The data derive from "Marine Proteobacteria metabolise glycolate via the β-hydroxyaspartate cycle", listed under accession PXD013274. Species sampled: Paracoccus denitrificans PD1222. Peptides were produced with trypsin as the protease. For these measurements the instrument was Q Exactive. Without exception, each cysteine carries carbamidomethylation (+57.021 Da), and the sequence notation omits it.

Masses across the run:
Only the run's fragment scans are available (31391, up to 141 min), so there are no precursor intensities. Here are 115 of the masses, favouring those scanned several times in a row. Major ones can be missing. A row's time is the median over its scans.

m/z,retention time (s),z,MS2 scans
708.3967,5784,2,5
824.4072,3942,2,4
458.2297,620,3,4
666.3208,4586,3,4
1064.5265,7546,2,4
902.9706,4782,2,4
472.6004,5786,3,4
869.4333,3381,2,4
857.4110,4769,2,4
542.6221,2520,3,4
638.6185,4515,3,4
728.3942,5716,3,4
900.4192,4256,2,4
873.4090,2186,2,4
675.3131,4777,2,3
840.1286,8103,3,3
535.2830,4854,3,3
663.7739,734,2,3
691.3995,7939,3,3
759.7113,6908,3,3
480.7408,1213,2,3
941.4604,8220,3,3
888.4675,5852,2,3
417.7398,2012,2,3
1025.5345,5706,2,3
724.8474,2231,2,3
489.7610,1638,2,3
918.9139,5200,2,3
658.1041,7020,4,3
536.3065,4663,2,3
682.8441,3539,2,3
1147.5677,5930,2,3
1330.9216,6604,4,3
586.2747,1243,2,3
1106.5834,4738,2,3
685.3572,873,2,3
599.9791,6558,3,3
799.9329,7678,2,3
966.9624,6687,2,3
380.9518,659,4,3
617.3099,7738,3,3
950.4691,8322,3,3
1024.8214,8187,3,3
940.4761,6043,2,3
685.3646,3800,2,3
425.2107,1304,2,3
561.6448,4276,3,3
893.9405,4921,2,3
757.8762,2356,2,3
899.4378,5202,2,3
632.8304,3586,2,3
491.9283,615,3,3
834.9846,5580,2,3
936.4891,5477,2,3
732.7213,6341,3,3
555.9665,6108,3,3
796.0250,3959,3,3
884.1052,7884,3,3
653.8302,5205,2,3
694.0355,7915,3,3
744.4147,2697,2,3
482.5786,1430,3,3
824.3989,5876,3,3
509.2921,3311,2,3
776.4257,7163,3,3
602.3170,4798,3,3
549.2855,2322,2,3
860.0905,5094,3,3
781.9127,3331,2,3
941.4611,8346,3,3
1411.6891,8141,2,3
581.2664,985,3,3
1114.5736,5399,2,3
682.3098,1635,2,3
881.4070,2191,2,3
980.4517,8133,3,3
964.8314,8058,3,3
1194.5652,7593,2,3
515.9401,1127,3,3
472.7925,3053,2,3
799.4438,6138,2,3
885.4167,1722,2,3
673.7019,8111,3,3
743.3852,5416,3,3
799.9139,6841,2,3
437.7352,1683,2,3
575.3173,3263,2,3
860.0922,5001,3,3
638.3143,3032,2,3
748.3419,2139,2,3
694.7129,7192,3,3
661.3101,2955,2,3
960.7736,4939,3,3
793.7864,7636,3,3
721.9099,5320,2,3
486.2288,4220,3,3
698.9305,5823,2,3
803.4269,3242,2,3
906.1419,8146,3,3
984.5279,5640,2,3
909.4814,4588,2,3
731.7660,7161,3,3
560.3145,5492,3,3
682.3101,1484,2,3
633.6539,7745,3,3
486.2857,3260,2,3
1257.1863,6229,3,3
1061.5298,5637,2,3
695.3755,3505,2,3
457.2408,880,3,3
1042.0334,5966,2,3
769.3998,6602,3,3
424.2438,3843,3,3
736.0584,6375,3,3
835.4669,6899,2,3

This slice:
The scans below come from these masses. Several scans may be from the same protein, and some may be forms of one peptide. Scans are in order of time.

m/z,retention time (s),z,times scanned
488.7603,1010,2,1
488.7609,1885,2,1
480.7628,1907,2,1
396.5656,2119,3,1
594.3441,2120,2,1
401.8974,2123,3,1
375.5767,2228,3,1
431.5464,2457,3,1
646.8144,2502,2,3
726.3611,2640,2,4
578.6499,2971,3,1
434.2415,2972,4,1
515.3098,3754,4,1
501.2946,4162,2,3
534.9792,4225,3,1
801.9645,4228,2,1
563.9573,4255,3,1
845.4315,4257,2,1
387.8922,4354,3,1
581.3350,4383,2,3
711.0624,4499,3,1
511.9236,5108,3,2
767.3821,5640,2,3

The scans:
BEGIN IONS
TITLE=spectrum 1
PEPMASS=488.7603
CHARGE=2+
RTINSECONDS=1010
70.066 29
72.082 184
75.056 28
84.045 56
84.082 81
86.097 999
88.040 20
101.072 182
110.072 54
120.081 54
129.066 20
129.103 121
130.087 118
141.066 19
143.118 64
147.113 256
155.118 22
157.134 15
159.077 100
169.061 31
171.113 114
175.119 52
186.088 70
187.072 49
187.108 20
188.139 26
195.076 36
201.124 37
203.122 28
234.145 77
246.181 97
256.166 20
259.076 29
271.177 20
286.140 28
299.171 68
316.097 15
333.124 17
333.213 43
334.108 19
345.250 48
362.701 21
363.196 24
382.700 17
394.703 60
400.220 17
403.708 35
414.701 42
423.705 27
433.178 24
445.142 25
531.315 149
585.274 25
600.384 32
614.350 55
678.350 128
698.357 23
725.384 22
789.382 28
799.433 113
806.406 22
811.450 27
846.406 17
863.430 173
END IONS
Leading candidate: LGQM(+15.99)GEVVK
Estimated probability: 99%
Alternatives: none close
From: Large ribosomal subunit protein bL9 (rplI, A1B0F6)
Fragment ions: 147.113 [y1]; 246.181 [y2]; 345.250 [y3]; 531.315 [y5]; 678.350 [y6]; 806.406 [y7]; 403.708 [y7(2+)]; 863.430 [y8]; 171.113 [b2]; 299.171 [b3]; 129.103 [y1-H2O]; 130.087 [y1-NH3]; 614.350 [y6-CH4SO]; 789.382 [y7-NH3]; 394.703 [y7-H2O(2+)]; 799.433 [y8-CH4SO]; 846.406 [y8-NH3]; 423.705 [y8-NH3(2+)]; 143.118 [a2]; 271.177 [a3]; 159.077 [GE-CO internal]; 169.061 [GE-H2O internal]; 186.088 [GQ internal]; 187.072 [GE internal]; 286.140 [GEV internal]; 316.097 [M(+15.99)GE-H2O internal]; 333.124 [GQM(+15.99) internal]; 334.108 [M(+15.99)GE internal]; 433.178 [M(+15.99)GEV internal]; 72.082 [V immonium]; 84.045 [E-H2O immonium]; 84.082 [K-NH3 immonium]; 86.097 [L/I immonium]; 101.072 [Q immonium]

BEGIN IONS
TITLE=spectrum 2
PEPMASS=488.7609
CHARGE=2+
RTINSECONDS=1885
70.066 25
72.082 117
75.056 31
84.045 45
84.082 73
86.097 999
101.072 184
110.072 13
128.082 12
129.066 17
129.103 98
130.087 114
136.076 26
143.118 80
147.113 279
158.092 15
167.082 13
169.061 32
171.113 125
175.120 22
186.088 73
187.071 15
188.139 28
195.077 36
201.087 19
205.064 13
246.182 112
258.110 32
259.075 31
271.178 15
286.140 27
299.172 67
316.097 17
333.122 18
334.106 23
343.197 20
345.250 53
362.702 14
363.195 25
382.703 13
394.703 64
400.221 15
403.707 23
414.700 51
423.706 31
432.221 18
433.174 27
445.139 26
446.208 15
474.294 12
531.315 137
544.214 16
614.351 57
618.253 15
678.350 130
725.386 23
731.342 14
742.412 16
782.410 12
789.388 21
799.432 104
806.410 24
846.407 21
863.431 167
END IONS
Same precursor as scan 1, but 15 min later. The peaks in common include that scan's y1, y2, y3, y5, y6, y7, y7(2+) and y8.
Leading candidate: LGQM(+15.99)GEVVK
Estimated probability: 99%
Alternatives: none close
From: Large ribosomal subunit protein bL9 (rplI, A1B0F6)
Fragment ions: 147.113 [y1]; 246.182 [y2]; 345.250 [y3]; 474.294 [y4]; 531.315 [y5]; 678.350 [y6]; 806.410 [y7]; 403.707 [y7(2+)]; 863.431 [y8]; 432.221 [y8(2+)]; 171.113 [b2]; 299.172 [b3]; 446.208 [b4]; 731.342 [b7]; 129.103 [y1-H2O]; 130.087 [y1-NH3]; 614.351 [y6-CH4SO]; 742.412 [y7-CH4SO]; 789.388 [y7-NH3]; 394.703 [y7-H2O(2+)]; 799.432 [y8-CH4SO]; 846.407 [y8-NH3]; 400.221 [y8-CH4SO(2+)]; 423.706 [y8-NH3(2+)]; 143.118 [a2]; 271.178 [a3]; 158.092 [GQ-CO internal]; 169.061 [GE-H2O internal]; 186.088 [GQ internal]; 187.071 [GE internal]; 205.064 [M(+15.99)G internal]; 286.140 [GEV internal]; 316.097 [M(+15.99)GE-H2O internal]; 333.122 [GQM(+15.99) internal]; 334.106 [M(+15.99)GE internal]; 433.174 [M(+15.99)GEV internal]; 72.082 [V immonium]; 84.045 [E-H2O immonium]; 84.082 [K-NH3 immonium]; 86.097 [L/I immonium]; 101.072 [Q immonium]

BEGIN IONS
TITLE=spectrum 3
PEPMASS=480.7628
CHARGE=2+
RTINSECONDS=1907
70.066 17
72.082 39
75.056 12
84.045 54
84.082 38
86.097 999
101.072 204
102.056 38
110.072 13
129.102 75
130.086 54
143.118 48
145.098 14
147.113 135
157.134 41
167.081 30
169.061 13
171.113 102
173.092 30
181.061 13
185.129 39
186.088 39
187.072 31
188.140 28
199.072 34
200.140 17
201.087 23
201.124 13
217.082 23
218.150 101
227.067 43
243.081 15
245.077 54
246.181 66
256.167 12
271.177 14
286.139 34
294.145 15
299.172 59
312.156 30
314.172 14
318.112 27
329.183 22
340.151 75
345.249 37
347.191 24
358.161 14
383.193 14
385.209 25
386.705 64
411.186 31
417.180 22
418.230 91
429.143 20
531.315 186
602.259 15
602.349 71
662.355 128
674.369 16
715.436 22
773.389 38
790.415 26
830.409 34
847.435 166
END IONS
Relative to scan 1, the neutral mass is about 15.99 Da lighter. The peaks in common include that scan's b2, b3, y1, y2, y3 and y5. Shifted by that mass: scan 1's y6 to 662.355, y7 to 790.415, y8 to 847.435.
Leading candidate: LGQMGEVVK
Estimated probability: 99%
Alternatives: none close
From: Large ribosomal subunit protein bL9 (rplI, A1B0F6)
Fragment ions: 147.113 [y1]; 246.181 [y2]; 345.249 [y3]; 531.315 [y5]; 662.355 [y6]; 790.415 [y7]; 847.435 [y8]; 171.113 [b2]; 299.172 [b3]; 129.102 [y1-H2O]; 130.086 [y1-NH3]; 773.389 [y7-NH3]; 386.705 [y7-H2O(2+)]; 830.409 [y8-NH3]; 143.118 [a2]; 271.177 [a3]; 169.061 [GE-H2O internal]; 186.088 [GQ internal]; 187.072 [GE internal]; 286.139 [GEV internal]; 318.112 [MGE internal]; 385.209 [GEVV internal]; 417.180 [MGEV internal]; 72.082 [V immonium]; 84.045 [E-H2O immonium]; 84.082 [K-NH3 immonium]; 86.097 [L/I immonium]; 101.072 [Q immonium]; 102.056 [E immonium]

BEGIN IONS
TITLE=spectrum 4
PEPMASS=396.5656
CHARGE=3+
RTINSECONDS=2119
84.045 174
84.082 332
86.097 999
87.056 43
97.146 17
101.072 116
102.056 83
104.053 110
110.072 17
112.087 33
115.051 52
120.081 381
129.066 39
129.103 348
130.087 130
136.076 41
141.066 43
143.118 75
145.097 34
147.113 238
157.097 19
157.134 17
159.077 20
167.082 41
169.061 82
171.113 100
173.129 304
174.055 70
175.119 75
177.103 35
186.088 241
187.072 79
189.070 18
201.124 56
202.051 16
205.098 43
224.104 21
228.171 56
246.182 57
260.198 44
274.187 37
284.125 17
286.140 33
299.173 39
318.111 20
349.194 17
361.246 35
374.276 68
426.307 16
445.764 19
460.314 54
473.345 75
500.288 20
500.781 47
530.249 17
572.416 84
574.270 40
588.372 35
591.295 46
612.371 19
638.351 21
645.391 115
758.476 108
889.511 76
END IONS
Against scan 3, the neutral mass is about 227.16 Da heavier. Shared peaks include that scan's b2, b3, y1 and y2. Moved by the same mass: scan 3's y3 to 572.416 (y5 here), y5 to 758.476 (y7 here), y6 to 889.511 (y8 here).
Leading candidate: LGQMGEVVKVK
Estimated probability: 99%
Alternatives: none close
From: Large ribosomal subunit protein bL9 (rplI, A1B0F6)
Fragment ions: 147.113 [y1]; 246.182 [y2]; 374.276 [y3]; 473.345 [y4]; 572.416 [y5]; 758.476 [y7]; 889.511 [y8]; 171.113 [b2]; 299.173 [b3]; 129.103 [y1-H2O]; 130.087 [y1-NH3]; 228.171 [y2-H2O]; 500.288 [y9-H2O(2+)]; 500.781 [y9-NH3(2+)]; 143.118 [a2]; 286.140 [GEV internal]; 318.111 [MGE internal]; 426.307 [VVKV internal]; 84.045 [E-H2O immonium]; 84.082 [K-NH3 immonium]; 86.097 [L/I immonium]; 101.072 [Q immonium]; 102.056 [E immonium]; 104.053 [M immonium]

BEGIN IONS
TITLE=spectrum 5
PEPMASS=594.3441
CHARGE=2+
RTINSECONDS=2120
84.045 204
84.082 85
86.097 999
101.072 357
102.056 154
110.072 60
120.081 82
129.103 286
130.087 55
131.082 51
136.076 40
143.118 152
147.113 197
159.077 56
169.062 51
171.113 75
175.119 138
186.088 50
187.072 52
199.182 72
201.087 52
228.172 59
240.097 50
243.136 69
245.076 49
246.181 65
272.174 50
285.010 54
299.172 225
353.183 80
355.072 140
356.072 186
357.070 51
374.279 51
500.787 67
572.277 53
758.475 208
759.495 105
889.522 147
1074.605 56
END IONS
Same neutral mass as scan 4, at another charge and at about the same time. Recurring here: that scan's b2, b3, y1, y2, y3, y7 and y8.
Leading candidate: LGQMGEVVKVK
Estimated probability: 99%
Alternatives: none close
From: Large ribosomal subunit protein bL9 (rplI, A1B0F6)
Fragment ions: 147.113 [y1]; 246.181 [y2]; 374.279 [y3]; 758.475 [y7]; 889.522 [y8]; 1074.605 [y10]; 171.113 [b2]; 299.172 [b3]; 129.103 [y1-H2O]; 130.087 [y1-NH3]; 228.172 [y2-H2O]; 500.787 [y9-NH3(2+)]; 143.118 [a2]; 159.077 [GE-CO internal]; 169.062 [GE-H2O internal]; 186.088 [GQ internal]; 187.072 [GE internal]; 84.045 [E-H2O immonium]; 84.082 [K-NH3 immonium]; 86.097 [L/I immonium]; 101.072 [Q immonium]; 102.056 [E immonium]

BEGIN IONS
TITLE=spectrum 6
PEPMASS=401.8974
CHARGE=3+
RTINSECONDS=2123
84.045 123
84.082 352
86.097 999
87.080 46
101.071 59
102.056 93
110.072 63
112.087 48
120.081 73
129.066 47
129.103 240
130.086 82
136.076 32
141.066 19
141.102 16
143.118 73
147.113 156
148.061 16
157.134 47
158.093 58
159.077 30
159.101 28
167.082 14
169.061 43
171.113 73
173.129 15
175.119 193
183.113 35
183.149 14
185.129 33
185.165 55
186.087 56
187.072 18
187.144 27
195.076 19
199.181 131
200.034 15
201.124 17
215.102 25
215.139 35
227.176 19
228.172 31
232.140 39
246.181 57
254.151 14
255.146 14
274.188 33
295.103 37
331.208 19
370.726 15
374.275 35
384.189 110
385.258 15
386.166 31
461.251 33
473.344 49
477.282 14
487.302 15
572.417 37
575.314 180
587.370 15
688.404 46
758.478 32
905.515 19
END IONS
Relative to scan 4, the neutral mass is about 16.00 Da heavier. The peaks in common include that scan's b2, y1, y2, y3, y4, y5 and y7. Shifted by that mass: that scan's y8 to 905.515.
Leading candidate: LGQM(+15.99)GEVVKVK
Estimated probability: 99%
Alternatives: none close
From: Large ribosomal subunit protein bL9 (rplI, A1B0F6)
Fragment ions: 147.113 [y1]; 246.181 [y2]; 374.275 [y3]; 473.344 [y4]; 572.417 [y5]; 758.478 [y7]; 905.515 [y8]; 171.113 [b2]; 129.103 [y1-H2O]; 130.086 [y1-NH3]; 228.172 [y2-H2O]; 143.118 [a2]; 84.045 [E-H2O immonium]; 84.082 [K-NH3 immonium]; 86.097 [L/I immonium]; 101.071 [Q immonium]; 102.056 [E immonium]

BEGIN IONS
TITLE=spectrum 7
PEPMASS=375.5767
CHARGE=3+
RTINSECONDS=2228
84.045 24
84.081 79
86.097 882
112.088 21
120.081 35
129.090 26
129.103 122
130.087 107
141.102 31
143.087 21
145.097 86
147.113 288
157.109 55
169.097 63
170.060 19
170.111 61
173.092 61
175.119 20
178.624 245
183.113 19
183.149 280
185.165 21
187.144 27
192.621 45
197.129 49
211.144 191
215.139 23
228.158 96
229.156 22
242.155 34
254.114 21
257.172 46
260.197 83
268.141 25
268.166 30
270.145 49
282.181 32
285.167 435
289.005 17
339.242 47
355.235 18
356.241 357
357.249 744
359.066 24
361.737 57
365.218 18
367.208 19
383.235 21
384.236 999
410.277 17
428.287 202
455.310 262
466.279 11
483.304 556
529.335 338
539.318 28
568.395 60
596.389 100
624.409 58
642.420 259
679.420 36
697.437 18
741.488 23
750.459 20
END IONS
Leading candidate: RQVVLTAPIK
Estimated probability: 99%
Alternatives: none close
From: Large ribosomal subunit protein bL9 (rplI, A1B0F6)
Fragment ions: 147.113 [y1]; 260.197 [y2]; 357.249 [y3]; 428.287 [y4]; 529.335 [y5]; 642.420 [y6]; 741.488 [y7]; 285.167 [b2]; 143.087 [b2(2+)]; 384.236 [b3]; 192.621 [b3(2+)]; 483.304 [b4]; 242.155 [b4(2+)]; 596.389 [b5]; 697.437 [b6]; 129.103 [y1-H2O]; 130.087 [y1-NH3]; 339.242 [y3-H2O]; 410.277 [y4-H2O]; 624.409 [y6-H2O]; 268.141 [b2-NH3]; 367.208 [b3-NH3]; 466.279 [b4-NH3]; 679.420 [b6-H2O]; 750.459 [b7-H2O]; 257.172 [a2]; 356.241 [a3]; 455.310 [a4]; 568.395 [a5]; 141.102 [AP-CO internal]; 145.097 [TA-CO internal]; 169.097 [AP internal]; 173.092 [TA internal]; 183.149 [PI-CO internal]; 187.144 [LT-CO internal]; 197.129 [LT-H2O internal]; 211.144 [PI internal]; 215.139 [LT internal]; 270.145 [TAP internal]; 282.181 [API internal]; 84.045 [Q-NH3 immonium]; 84.081 [K-NH3 immonium]; 86.097 [L/I immonium]; 112.088 [R-NH3 immonium]

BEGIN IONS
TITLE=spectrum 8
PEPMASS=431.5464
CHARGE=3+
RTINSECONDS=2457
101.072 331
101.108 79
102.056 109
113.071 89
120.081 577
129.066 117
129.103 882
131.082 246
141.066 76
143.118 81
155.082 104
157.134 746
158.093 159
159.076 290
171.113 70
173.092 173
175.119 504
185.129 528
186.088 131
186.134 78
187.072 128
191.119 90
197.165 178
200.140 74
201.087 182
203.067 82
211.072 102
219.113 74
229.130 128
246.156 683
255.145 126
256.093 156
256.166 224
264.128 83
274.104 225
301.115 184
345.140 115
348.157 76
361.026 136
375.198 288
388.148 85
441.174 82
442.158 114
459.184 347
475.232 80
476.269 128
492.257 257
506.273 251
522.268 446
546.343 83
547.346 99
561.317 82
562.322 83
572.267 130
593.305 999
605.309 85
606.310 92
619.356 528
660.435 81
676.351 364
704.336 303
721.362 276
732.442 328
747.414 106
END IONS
Leading candidate: ASDANIQAFEAR
Estimated probability: 99%
Alternatives: none close
From: Large ribosomal subunit protein bL9 (rplI, A1B0F6)
Fragment ions: 175.119 [y1]; 246.156 [y2]; 375.198 [y3]; 522.268 [y4]; 593.305 [y5]; 721.362 [y6]; 159.076 [b2]; 274.104 [b3]; 345.140 [b4]; 459.184 [b5]; 572.267 [b6]; 158.093 [y1-NH3]; 229.130 [y2-NH3]; 704.336 [y6-NH3]; 141.066 [b2-H2O]; 256.093 [b3-H2O]; 441.174 [b5-H2O]; 442.158 [b5-NH3]; 131.082 [a2]; 173.092 [EA-CO internal]; 186.088 [AN internal]; 187.072 [DA internal]; 191.119 [AF-CO internal]; 201.087 [EA internal]; 203.067 [SD internal]; 219.113 [AF internal]; 301.115 [DAN internal]; 348.157 [AFE internal]; 388.148 [SDAN internal]; 101.072 [Q immonium]; 102.056 [E immonium]; 120.081 [F immonium]

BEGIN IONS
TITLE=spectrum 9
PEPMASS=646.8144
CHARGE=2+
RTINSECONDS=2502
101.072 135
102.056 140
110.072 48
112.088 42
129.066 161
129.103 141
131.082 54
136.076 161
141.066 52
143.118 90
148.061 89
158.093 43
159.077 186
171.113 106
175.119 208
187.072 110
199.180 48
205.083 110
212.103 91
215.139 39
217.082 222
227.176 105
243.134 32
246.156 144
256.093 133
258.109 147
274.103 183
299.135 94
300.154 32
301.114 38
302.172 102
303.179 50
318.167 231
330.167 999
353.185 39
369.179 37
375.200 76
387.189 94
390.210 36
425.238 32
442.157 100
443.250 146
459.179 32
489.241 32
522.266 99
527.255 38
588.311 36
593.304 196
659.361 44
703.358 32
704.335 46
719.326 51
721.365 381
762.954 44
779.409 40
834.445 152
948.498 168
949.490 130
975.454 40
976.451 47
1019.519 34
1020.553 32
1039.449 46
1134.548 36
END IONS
The same neutral mass as scan 8, in a different charge state. The peaks in common include that scan's b3, b5, y1, y2, y3, y4, y5 and y6.
Leading candidate: ASDANIQAFEAR
Estimated probability: 99%
Alternatives: none close
From: Large ribosomal subunit protein bL9 (rplI, A1B0F6)
Fragment ions: 175.119 [y1]; 246.156 [y2]; 375.200 [y3]; 522.266 [y4]; 593.304 [y5]; 721.365 [y6]; 834.445 [y7]; 948.498 [y8]; 1019.519 [y9]; 1134.548 [y10]; 159.077 [b2]; 274.103 [b3]; 459.179 [b5]; 158.093 [y1-NH3]; 703.358 [y6-H2O]; 704.335 [y6-NH3]; 141.066 [b2-H2O]; 256.093 [b3-H2O]; 442.157 [b5-NH3]; 131.082 [a2]; 301.114 [DAN internal]; 101.072 [Q immonium]; 102.056 [E immonium]; 112.088 [R-NH3 immonium]

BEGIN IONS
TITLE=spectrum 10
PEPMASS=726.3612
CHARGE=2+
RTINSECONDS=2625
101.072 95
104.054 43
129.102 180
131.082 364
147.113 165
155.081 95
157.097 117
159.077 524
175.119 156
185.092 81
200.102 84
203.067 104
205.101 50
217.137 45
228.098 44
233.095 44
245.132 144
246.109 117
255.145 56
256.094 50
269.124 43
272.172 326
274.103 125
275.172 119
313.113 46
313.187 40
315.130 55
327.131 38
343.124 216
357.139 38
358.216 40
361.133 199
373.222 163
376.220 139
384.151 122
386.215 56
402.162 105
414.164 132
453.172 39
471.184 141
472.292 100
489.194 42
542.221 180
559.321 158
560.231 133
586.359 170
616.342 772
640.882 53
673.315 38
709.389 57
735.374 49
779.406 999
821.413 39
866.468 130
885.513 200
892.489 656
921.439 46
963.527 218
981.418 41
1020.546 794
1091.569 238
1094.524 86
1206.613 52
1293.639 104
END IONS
Leading candidate: SASDAGALYGSVTPR
Estimated probability: 99%
Alternatives: none close
From: Large ribosomal subunit protein bL9 (rplI, A1B0F6)
Fragment ions: 175.119 [y1]; 272.172 [y2]; 373.222 [y3]; 472.292 [y4]; 559.321 [y5]; 616.342 [y6]; 779.406 [y7]; 892.489 [y8]; 963.527 [y9]; 1020.546 [y10]; 1206.613 [y12]; 1293.639 [y13]; 159.077 [b2]; 246.109 [b3]; 361.133 [b4]; 489.194 [b6]; 560.231 [b7]; 673.315 [b8]; 255.145 [y2-NH3]; 228.098 [b3-H2O]; 343.124 [b4-H2O]; 414.164 [b5-H2O]; 471.184 [b6-H2O]; 542.221 [b7-H2O]; 131.082 [a2]; 200.102 [AGA internal]; 203.067 [SD internal]; 256.094 [ASD-H2O internal]; 274.103 [ASD internal]; 313.187 [AGAL internal]; 315.130 [DAGA internal]

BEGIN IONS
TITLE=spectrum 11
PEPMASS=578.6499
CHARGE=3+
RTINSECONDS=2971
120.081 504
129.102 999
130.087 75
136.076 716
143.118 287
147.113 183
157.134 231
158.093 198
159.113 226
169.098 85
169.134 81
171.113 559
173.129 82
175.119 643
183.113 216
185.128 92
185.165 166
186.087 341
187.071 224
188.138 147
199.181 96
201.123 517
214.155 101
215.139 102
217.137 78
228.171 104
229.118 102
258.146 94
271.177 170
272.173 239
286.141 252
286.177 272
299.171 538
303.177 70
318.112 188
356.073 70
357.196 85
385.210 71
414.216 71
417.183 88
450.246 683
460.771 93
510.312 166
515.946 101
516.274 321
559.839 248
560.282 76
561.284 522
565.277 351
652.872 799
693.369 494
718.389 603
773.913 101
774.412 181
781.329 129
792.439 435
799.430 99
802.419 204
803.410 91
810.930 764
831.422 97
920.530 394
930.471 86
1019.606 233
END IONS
Against scan 4, this peptide measures about 546.25 Da heavier. Recurring here: scan 4's b2 and b3. Moved by the same mass: scan 4's y1 to 693.369 (y6 here), y2 to 792.439 (y7 here), y3 to 920.530 (y8 here), y4 to 1019.606 (y9 here).
Leading candidate: LGQMGEVVKVKDGFAR
Estimated probability: 99%
Alternatives: none close
From: Large ribosomal subunit protein bL9 (rplI, A1B0F6)
Fragment ions: 175.119 [y1]; 450.246 [y4]; 565.277 [y5]; 693.369 [y6]; 792.439 [y7]; 920.530 [y8]; 460.771 [y8(2+)]; 1019.606 [y9]; 559.839 [y10(2+)]; 652.872 [y12(2+)]; 718.389 [y13(2+)]; 810.930 [y15(2+)]; 171.113 [b2]; 299.171 [b3]; 158.093 [y1-NH3]; 773.913 [y14-NH3(2+)]; 802.419 [y15-NH3(2+)]; 143.118 [a2]; 271.177 [a3]; 186.087 [GQ internal]; 187.071 [GE internal]; 201.123 [EV-CO internal]; 228.171 [VK internal]; 229.118 [EV internal]; 286.141 [GEV internal]; 318.112 [MGE internal]; 385.210 [GEVV internal]; 417.183 [MGEV internal]; 120.081 [F immonium]; 774.412 [y14-NH3(2+) 13C]

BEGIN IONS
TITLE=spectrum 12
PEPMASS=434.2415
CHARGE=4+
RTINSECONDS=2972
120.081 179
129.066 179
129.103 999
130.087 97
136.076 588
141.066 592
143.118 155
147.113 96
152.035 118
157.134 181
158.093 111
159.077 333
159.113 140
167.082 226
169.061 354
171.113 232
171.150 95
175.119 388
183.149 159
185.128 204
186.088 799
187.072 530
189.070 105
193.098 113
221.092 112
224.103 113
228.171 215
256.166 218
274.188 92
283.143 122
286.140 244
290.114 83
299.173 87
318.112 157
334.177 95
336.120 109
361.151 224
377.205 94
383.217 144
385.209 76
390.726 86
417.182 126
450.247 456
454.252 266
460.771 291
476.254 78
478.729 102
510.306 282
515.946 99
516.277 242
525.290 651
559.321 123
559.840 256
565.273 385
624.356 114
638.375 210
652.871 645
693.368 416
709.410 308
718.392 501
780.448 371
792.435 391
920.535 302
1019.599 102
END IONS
Same neutral mass as scan 11, in a different charge state and at about the same time. The peaks in common include scan 11's y6, y7, y8, y8(2+), y9, y10(2+), y12(2+) and y13(2+).
Leading candidate: LGQMGEVVKVKDGFAR
Estimated probability: 99%
Alternatives: none close
From: Large ribosomal subunit protein bL9 (rplI, A1B0F6)
Fragment ions: 175.119 [y1]; 450.247 [y4]; 565.273 [y5]; 283.143 [y5(2+)]; 693.368 [y6]; 792.435 [y7]; 920.535 [y8]; 460.771 [y8(2+)]; 1019.599 [y9]; 510.306 [y9(2+)]; 559.840 [y10(2+)]; 624.356 [y11(2+)]; 652.871 [y12(2+)]; 718.392 [y13(2+)]; 171.113 [b2]; 299.173 [b3]; 158.093 [y1-NH3]; 143.118 [a2]; 286.140 [GEV internal]; 318.112 [MGE internal]; 385.209 [GEVV internal]; 417.182 [MGEV internal]; 120.081 [F immonium]
Probable second peptide in the scan: ADGYIAAIAAAHR (3+), giving 187.072 [b2]; 383.217 [y3]; 454.252 [y4]; 525.290 [y5]; 638.375 [y6]; 709.410 [y7]; 780.448 [y8]

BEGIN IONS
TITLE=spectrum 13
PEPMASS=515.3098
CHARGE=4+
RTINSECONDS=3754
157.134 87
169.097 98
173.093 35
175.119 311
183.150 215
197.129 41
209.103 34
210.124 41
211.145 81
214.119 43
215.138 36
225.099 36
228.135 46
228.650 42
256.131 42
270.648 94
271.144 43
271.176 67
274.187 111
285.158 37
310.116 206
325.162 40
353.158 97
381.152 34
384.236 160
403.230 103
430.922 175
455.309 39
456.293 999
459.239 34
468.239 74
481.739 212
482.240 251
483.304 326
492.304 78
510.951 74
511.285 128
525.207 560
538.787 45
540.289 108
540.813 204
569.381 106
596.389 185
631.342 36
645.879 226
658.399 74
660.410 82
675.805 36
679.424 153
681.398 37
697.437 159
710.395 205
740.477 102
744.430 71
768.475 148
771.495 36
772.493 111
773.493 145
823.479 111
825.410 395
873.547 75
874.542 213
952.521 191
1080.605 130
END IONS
Against scan 7, the neutral mass is about 933.50 Da heavier. The peaks in common include that scan's b3, b4, b5 and b6.
Leading candidate: RQVVLTAPIKELGLHEVR
Estimated probability: 99%
Alternatives: none close
From: Large ribosomal subunit protein bL9 (rplI, A1B0F6)
Fragment ions: 175.119 [y1]; 274.187 [y2]; 403.230 [y3]; 540.289 [y4]; 270.648 [y4(2+)]; 710.395 [y6]; 823.479 [y7]; 952.521 [y8]; 540.813 [y9(2+)]; 645.879 [y11(2+)]; 430.922 [y11(3+)]; 681.398 [y12(2+)]; 384.236 [b3]; 483.304 [b4]; 596.389 [b5]; 697.437 [b6]; 768.475 [b7]; 679.424 [b6-H2O]; 455.309 [a4]; 740.477 [a7]
Probable second peptide in the scan: AAAAIDILDR (2+), giving 214.119 [b3]; 285.158 [b4]; 631.342 [y5]; 744.430 [y6]

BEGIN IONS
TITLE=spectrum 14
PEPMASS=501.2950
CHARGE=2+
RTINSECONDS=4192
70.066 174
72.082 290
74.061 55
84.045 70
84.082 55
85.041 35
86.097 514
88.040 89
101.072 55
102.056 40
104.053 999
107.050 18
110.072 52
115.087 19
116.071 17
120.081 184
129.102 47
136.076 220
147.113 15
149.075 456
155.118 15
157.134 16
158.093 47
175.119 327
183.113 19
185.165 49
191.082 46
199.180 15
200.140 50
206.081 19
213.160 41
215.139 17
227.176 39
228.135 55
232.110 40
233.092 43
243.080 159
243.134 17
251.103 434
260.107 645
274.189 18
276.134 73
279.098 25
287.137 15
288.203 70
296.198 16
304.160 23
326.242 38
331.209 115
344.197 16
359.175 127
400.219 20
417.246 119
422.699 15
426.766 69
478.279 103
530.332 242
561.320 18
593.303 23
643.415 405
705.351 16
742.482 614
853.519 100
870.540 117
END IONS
Leading candidate: MQVILLER
Estimated probability: 99%
Alternatives: none close
From: Large ribosomal subunit protein bL9 (rplI, A1B0F6)
Fragment ions: 175.119 [y1]; 304.160 [y2]; 417.246 [y3]; 530.332 [y4]; 643.415 [y5]; 742.482 [y6]; 870.540 [y7]; 260.107 [b2]; 359.175 [b3]; 158.093 [y1-NH3]; 287.137 [y2-NH3]; 400.219 [y3-NH3]; 853.519 [y7-NH3]; 426.766 [y7-H2O(2+)]; 243.080 [b2-NH3]; 232.110 [a2]; 185.165 [VI-CO internal]; 199.180 [IL-CO internal]; 200.140 [QV-CO internal]; 213.160 [VI internal]; 215.139 [LE-CO internal]; 227.176 [IL internal]; 228.135 [QV internal]; 243.134 [LE internal]; 326.242 [VIL internal]; 72.082 [V immonium]; 84.045 [E-H2O immonium]; 86.097 [L/I immonium]; 101.072 [Q immonium]; 102.056 [E immonium]; 104.053 [M immonium]

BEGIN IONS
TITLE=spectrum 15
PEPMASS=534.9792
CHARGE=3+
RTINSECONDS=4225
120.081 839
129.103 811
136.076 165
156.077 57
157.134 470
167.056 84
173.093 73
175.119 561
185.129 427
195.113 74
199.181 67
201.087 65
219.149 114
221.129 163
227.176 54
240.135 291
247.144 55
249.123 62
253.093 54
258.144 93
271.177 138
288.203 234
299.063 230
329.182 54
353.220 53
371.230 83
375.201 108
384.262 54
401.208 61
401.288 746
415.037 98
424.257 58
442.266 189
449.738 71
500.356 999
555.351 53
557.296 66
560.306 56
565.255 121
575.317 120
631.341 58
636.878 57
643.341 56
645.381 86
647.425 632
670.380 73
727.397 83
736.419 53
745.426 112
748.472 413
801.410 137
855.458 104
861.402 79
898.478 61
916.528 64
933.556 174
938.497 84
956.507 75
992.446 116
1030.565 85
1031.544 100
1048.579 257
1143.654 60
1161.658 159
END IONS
Leading candidate: IAEKLDGQTFVIIR
Estimated probability: 99%
Alternatives: none close
From: Large ribosomal subunit protein bL9 (rplI, A1B0F6)
Fragment ions: 175.119 [y1]; 288.203 [y2]; 401.288 [y3]; 500.356 [y4]; 647.425 [y5]; 748.472 [y6]; 933.556 [y8]; 1048.579 [y9]; 1161.658 [y10]; 645.381 [y11(2+)]; 745.426 [y13(2+)]; 185.129 [b2]; 442.266 [b4]; 555.351 [b5]; 670.380 [b6]; 727.397 [b7]; 855.458 [b8]; 956.507 [b9]; 271.177 [y2-NH3]; 384.262 [y3-NH3]; 916.528 [y8-NH3]; 1030.565 [y9-H2O]; 1031.544 [y9-NH3]; 1143.654 [y10-H2O]; 736.419 [y13-H2O(2+)]; 424.257 [b4-H2O]; 938.497 [b9-H2O]; 157.134 [a2]; 173.093 [AE-CO internal]; 199.181 [II-CO internal]; 201.087 [AE internal]; 219.149 [FV-CO internal]; 221.129 [TF-CO internal]; 227.176 [II internal]; 240.135 [EK-H2O internal]; 247.144 [FV internal]; 249.123 [TF internal]; 258.144 [EK internal]; 329.182 [AEK internal]; 353.220 [EKL-H2O internal]; 371.230 [EKL internal]; 120.081 [F immonium]

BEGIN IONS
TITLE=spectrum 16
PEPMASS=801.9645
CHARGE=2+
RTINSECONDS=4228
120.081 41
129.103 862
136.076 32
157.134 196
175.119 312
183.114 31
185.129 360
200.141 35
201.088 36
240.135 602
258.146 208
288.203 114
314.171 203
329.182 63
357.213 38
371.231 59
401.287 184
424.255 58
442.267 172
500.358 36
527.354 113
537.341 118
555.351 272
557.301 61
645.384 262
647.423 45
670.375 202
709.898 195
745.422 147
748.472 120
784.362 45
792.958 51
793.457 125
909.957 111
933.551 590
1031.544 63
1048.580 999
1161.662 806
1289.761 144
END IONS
The same neutral mass as scan 15, at another charge and at about the same time. The peaks in common include that scan's y4, y5, y6, y8, y9, y10, y11(2+) and y13(2+).
Leading candidate: IAEKLDGQTFVIIR
Estimated probability: 99%
Alternatives: none close
From: Large ribosomal subunit protein bL9 (rplI, A1B0F6)
Fragment ions: 175.119 [y1]; 288.203 [y2]; 401.287 [y3]; 500.358 [y4]; 647.423 [y5]; 748.472 [y6]; 933.551 [y8]; 1048.580 [y9]; 1161.662 [y10]; 1289.761 [y11]; 645.384 [y11(2+)]; 709.898 [y12(2+)]; 745.422 [y13(2+)]; 185.129 [b2]; 314.171 [b3]; 442.267 [b4]; 555.351 [b5]; 670.375 [b6]; 1031.544 [y9-NH3]; 424.255 [b4-H2O]; 537.341 [b5-H2O]; 157.134 [a2]; 527.354 [a5]; 792.958 [p-H2O(2+)]; 793.457 [p-NH3(2+)]; 201.088 [AE internal]; 240.135 [EK-H2O internal]; 258.146 [EK internal]; 329.182 [AEK internal]; 357.213 [KLD internal]; 371.231 [EKL internal]; 120.081 [F immonium]

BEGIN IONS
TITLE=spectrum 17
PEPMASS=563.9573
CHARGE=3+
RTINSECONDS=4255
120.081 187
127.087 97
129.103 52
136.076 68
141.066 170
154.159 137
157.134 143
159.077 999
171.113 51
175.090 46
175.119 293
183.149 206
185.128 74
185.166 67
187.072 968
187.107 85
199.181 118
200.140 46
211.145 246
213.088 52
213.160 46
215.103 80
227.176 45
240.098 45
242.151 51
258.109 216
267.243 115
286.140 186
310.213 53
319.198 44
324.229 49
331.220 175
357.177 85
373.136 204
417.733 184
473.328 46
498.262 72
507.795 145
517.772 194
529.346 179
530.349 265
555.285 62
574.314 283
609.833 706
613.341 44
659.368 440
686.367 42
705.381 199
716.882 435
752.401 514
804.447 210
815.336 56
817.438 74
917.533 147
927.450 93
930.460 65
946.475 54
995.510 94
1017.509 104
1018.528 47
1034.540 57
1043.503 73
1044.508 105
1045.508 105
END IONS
Leading candidate: DAADVAIAEGFAVERR
Estimated probability: 99%
Alternatives: none close
From: Large ribosomal subunit protein bL9 (rplI, A1B0F6)
Fragment ions: 175.119 [y1]; 331.220 [y2]; 417.733 [y7(2+)]; 1034.540 [y9]; 517.772 [y9(2+)]; 574.314 [y10(2+)]; 609.833 [y11(2+)]; 659.368 [y12(2+)]; 716.882 [y13(2+)]; 752.401 [y14(2+)]; 187.072 [b2]; 258.109 [b3]; 373.136 [b4]; 613.341 [y5-NH3]; 817.438 [y7-NH3]; 946.475 [y8-NH3]; 1017.509 [y9-NH3]; 240.098 [b3-H2O]; 159.077 [a2]; 157.134 [AI-CO internal]; 171.113 [VA internal]; 185.128 [AI internal]; 187.107 [DV-CO internal]; 215.103 [DV internal]; 286.140 [ADV internal]; 357.177 [AADV internal]; 120.081 [F immonium]
Probable second peptide in the scan: LPLVGLTDATK (2+), giving 211.145 [b2]; 319.198 [y3]; 324.229 [b3]; 705.381 [y7]; 804.447 [y8]; 917.533 [y9]

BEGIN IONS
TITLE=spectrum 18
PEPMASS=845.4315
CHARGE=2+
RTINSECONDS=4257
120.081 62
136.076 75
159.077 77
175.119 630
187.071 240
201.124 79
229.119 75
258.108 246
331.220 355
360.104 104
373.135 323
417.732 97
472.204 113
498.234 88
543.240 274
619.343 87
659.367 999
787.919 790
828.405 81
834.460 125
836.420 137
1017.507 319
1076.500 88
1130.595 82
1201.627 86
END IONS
Same neutral mass as scan 17, in a different charge state and at about the same time. Recurring here: that scan's b2, b3, b4, y1, y2 and y12(2+).
Leading candidate: DAADVAIAEGFAVERR
Estimated probability: 99%
Alternatives: none close
From: Large ribosomal subunit protein bL9 (rplI, A1B0F6)
Fragment ions: 175.119 [y1]; 331.220 [y2]; 834.460 [y7]; 659.367 [y12(2+)]; 787.919 [y15(2+)]; 187.071 [b2]; 258.108 [b3]; 373.135 [b4]; 472.204 [b5]; 543.240 [b6]; 1017.507 [y9-NH3]; 1130.595 [y10-NH3]; 1201.627 [y11-NH3]; 159.077 [a2]; 836.420 [p-H2O(2+)]; 201.124 [VE-CO internal]; 229.119 [VE internal]; 120.081 [F immonium]

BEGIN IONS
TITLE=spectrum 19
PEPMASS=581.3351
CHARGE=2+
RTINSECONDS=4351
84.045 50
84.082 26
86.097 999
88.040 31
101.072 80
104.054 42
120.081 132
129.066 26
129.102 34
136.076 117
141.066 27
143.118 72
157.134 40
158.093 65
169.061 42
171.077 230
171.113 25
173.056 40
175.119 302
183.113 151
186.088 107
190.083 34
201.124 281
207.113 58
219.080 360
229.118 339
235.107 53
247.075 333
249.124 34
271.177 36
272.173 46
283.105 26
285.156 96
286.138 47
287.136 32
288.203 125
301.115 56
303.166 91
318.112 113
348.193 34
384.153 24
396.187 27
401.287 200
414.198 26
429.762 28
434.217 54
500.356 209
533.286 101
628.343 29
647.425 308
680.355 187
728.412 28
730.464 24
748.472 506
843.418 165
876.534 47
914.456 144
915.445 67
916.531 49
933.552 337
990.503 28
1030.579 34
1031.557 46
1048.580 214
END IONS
Compared with scan 16, the neutral mass is about 441.26 Da lighter. Recurring here: scan 16's y1, y2, y3, y4, y5, y6, y8 and y9. Moved by the same mass: that scan's b6 to 229.118 (b2 here).
Leading candidate: LDGQTFVIIR
Estimated probability: 99%
Alternatives: none close
From: Large ribosomal subunit protein bL9 (rplI, A1B0F6)
Fragment ions: 175.119 [y1]; 288.203 [y2]; 401.287 [y3]; 500.356 [y4]; 647.425 [y5]; 748.472 [y6]; 876.534 [y7]; 933.552 [y8]; 1048.580 [y9]; 229.118 [b2]; 286.138 [b3]; 414.198 [b4]; 158.093 [y1-NH3]; 271.177 [y2-NH3]; 730.464 [y6-H2O]; 429.762 [y7-H2O(2+)]; 916.531 [y8-NH3]; 1031.557 [y9-NH3]; 396.187 [b4-H2O]; 201.124 [a2]; 173.056 [DG internal]; 186.088 [GQ internal]; 249.124 [TF internal]; 287.136 [GQT internal]; 301.115 [DGQ internal]; 348.193 [TFV internal]; 84.045 [Q-NH3 immonium]; 86.097 [L/I immonium]; 88.040 [D immonium]; 101.072 [Q immonium]; 120.081 [F immonium]

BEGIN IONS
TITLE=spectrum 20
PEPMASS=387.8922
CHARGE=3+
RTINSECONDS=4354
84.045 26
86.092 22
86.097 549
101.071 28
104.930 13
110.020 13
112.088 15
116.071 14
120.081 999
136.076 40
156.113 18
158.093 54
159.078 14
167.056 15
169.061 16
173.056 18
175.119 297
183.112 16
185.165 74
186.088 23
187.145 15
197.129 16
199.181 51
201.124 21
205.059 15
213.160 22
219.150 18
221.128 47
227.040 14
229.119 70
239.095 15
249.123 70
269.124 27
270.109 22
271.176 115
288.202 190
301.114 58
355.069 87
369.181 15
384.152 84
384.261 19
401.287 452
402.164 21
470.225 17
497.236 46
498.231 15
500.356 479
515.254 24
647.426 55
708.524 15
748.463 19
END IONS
Same neutral mass as scan 19, at another charge and at about the same time. Shared peaks include that scan's b2, y1, y2, y3, y4 and y5.
Leading candidate: LDGQTFVIIR
Estimated probability: 99%
Alternatives: none close
From: Large ribosomal subunit protein bL9 (rplI, A1B0F6)
Fragment ions: 175.119 [y1]; 288.202 [y2]; 401.287 [y3]; 500.356 [y4]; 647.426 [y5]; 229.119 [b2]; 158.093 [y1-NH3]; 271.176 [y2-NH3]; 384.261 [y3-NH3]; 497.236 [b5-H2O]; 201.124 [a2]; 173.056 [DG internal]; 185.165 [VI-CO internal]; 186.088 [GQ internal]; 213.160 [VI internal]; 221.128 [TF-CO internal]; 249.123 [TF internal]; 301.114 [DGQ internal]; 402.164 [DGQT internal]; 84.045 [Q-NH3 immonium]; 86.097 [L/I immonium]; 101.071 [Q immonium]; 112.088 [R-NH3 immonium]; 120.081 [F immonium]

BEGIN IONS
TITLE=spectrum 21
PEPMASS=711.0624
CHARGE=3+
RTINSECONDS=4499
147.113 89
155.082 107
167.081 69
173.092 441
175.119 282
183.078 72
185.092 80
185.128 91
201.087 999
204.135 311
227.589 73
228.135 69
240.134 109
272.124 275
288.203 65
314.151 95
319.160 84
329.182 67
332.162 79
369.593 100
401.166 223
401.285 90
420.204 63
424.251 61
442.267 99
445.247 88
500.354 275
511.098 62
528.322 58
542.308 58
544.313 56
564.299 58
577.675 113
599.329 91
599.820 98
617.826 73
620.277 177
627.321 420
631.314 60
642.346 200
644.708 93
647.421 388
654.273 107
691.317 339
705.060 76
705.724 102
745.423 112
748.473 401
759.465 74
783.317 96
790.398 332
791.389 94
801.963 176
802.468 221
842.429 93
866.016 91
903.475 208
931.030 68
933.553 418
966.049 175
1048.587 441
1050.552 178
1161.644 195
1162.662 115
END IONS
Relative to scan 15, the neutral mass is about 528.25 Da heavier. The peaks in common include that scan's y2, y3, y4, y5, y6, y8, y9 and y13(2+).
Leading candidate: AEAEKIAEKLDGQTFVIIR
Estimated probability: 99%
Alternatives: none close
From: Large ribosomal subunit protein bL9 (rplI, A1B0F6)
Fragment ions: 175.119 [y1]; 288.203 [y2]; 401.285 [y3]; 500.354 [y4]; 647.421 [y5]; 748.473 [y6]; 933.553 [y8]; 1048.587 [y9]; 745.423 [y13(2+)]; 801.963 [y14(2+)]; 866.016 [y15(2+)]; 966.049 [y17(2+)]; 201.087 [b2]; 272.124 [b3]; 401.166 [b4]; 642.346 [b6]; 842.429 [b8]; 542.308 [b10(2+)]; 599.820 [b11(2+)]; 183.078 [b2-H2O]; 173.092 [a2]; 705.060 [p-H2O(3+)]; 185.128 [IA internal]; 329.182 [AEK internal]; 442.267 [AEKI internal]; 802.468 [y14(2+) 13C]

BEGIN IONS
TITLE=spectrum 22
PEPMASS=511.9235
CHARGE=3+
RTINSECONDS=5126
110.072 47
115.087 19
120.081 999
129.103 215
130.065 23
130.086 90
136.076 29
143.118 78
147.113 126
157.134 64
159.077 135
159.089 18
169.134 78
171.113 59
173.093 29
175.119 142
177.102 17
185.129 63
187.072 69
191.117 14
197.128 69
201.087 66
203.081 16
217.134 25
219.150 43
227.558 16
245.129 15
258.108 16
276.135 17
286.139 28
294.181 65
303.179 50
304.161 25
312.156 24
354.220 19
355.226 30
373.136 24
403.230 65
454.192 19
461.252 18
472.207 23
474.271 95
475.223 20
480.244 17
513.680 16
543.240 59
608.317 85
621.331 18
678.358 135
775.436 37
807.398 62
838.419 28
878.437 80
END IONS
Against scan 18, this peptide measures about 156.10 Da lighter. Shared peaks include scan 18's b2, b3, b4, b5, b6 and y1. Moved by the same mass: that scan's y7 to 678.358 (y6 here).
Leading candidate: DAADVAIAEGFAVER
Estimated probability: 99%
Alternatives: none close
From: Large ribosomal subunit protein bL9 (rplI, A1B0F6)
Fragment ions: 175.119 [y1]; 304.161 [y2]; 403.230 [y3]; 474.271 [y4]; 621.331 [y5]; 678.358 [y6]; 807.398 [y7]; 878.437 [y8]; 187.072 [b2]; 258.108 [b3]; 373.136 [b4]; 472.207 [b5]; 543.240 [b6]; 454.192 [b5-H2O]; 159.077 [a2]; 143.118 [VA-CO internal]; 157.134 [AI-CO internal]; 171.113 [VA internal]; 173.093 [AE-CO internal]; 185.129 [AI internal]; 201.087 [AE internal]; 276.135 [GFA internal]; 286.139 [ADV internal]; 120.081 [F immonium]

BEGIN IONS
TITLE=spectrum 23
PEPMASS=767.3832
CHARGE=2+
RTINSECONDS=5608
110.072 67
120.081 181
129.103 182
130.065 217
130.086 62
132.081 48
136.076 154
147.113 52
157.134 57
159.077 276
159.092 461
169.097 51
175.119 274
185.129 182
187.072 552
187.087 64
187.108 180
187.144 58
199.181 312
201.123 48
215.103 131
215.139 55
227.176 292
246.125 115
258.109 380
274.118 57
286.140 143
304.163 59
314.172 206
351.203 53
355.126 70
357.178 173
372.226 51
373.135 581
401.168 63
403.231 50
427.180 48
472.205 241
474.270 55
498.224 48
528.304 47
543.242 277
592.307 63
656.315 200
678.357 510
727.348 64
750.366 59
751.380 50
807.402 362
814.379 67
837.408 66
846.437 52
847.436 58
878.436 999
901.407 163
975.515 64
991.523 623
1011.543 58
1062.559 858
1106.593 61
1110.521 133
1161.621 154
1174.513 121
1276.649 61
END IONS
Same neutral mass as scan 22, in a different charge state, but 8 min later. The peaks in common include that scan's b6, y1, y2, y3, y4, y6, y7 and y8.
Leading candidate: DAADVAIAEGFAVER
Estimated probability: 99%
Alternatives: none close
From: Large ribosomal subunit protein bL9 (rplI, A1B0F6)
Fragment ions: 175.119 [y1]; 304.163 [y2]; 403.231 [y3]; 474.270 [y4]; 678.357 [y6]; 807.402 [y7]; 878.436 [y8]; 991.523 [y9]; 1062.559 [y10]; 1161.621 [y11]; 1276.649 [y12]; 187.072 [b2]; 258.109 [b3]; 373.135 [b4]; 472.205 [b5]; 543.242 [b6]; 355.126 [b4-H2O]; 159.077 [a2]; 157.134 [AI-CO internal]; 185.129 [AI internal]; 187.108 [DV-CO internal]; 215.103 [DV internal]; 286.140 [ADV internal]; 314.172 [IAE internal]; 357.178 [AADV internal]; 120.081 [F immonium]
Probable second peptide in the scan: ILISDVQGNAISWSSAGTM(+15.99)GFK (3+), giving 147.113 [y1]; 227.176 [b2]; 351.203 [y3]; 727.348 [y7]; 814.379 [y8]; 901.407 [y9]; 1011.543 [b10]; 1174.513 [y11]

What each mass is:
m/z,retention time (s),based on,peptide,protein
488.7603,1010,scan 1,LGQM(+15.99)GEVVK,rplI
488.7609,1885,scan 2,LGQM(+15.99)GEVVK,rplI
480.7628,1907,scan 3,LGQMGEVVK,rplI
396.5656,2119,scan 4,LGQMGEVVKVK,rplI
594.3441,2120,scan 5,LGQMGEVVKVK,rplI
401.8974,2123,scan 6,LGQM(+15.99)GEVVKVK,rplI
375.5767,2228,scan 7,RQVVLTAPIK,rplI
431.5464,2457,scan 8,ASDANIQAFEAR,rplI
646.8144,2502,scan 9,ASDANIQAFEAR,rplI
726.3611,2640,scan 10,SASDAGALYGSVTPR,rplI
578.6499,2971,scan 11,LGQMGEVVKVKDGFAR,rplI
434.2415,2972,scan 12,LGQMGEVVKVKDGFAR,rplI
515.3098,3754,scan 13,RQVVLTAPIKELGLHEVR,rplI
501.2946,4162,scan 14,MQVILLER,rplI
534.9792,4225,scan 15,IAEKLDGQTFVIIR,rplI
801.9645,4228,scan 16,IAEKLDGQTFVIIR,rplI
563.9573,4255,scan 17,DAADVAIAEGFAVERR,rplI
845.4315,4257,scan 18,DAADVAIAEGFAVERR,rplI
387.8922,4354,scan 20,LDGQTFVIIR,rplI
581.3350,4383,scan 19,LDGQTFVIIR,rplI
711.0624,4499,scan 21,AEAEKIAEKLDGQTFVIIR,rplI
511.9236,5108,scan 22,DAADVAIAEGFAVER,rplI
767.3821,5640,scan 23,DAADVAIAEGFAVER,rplI

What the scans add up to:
- Scans 1, 2, 3, 4, 5, 6, 7, 8, 9, 10, 11, 12, 13, 14, 15, 16, 17, 18, 19, 20, 21, 22 and 23: 13 peptides of Large ribosomal subunit protein bL9 (rplI, A1B0F6). These scans cover residues 1-8, 12-27, 39-50 and 63-129 of its 194 residues.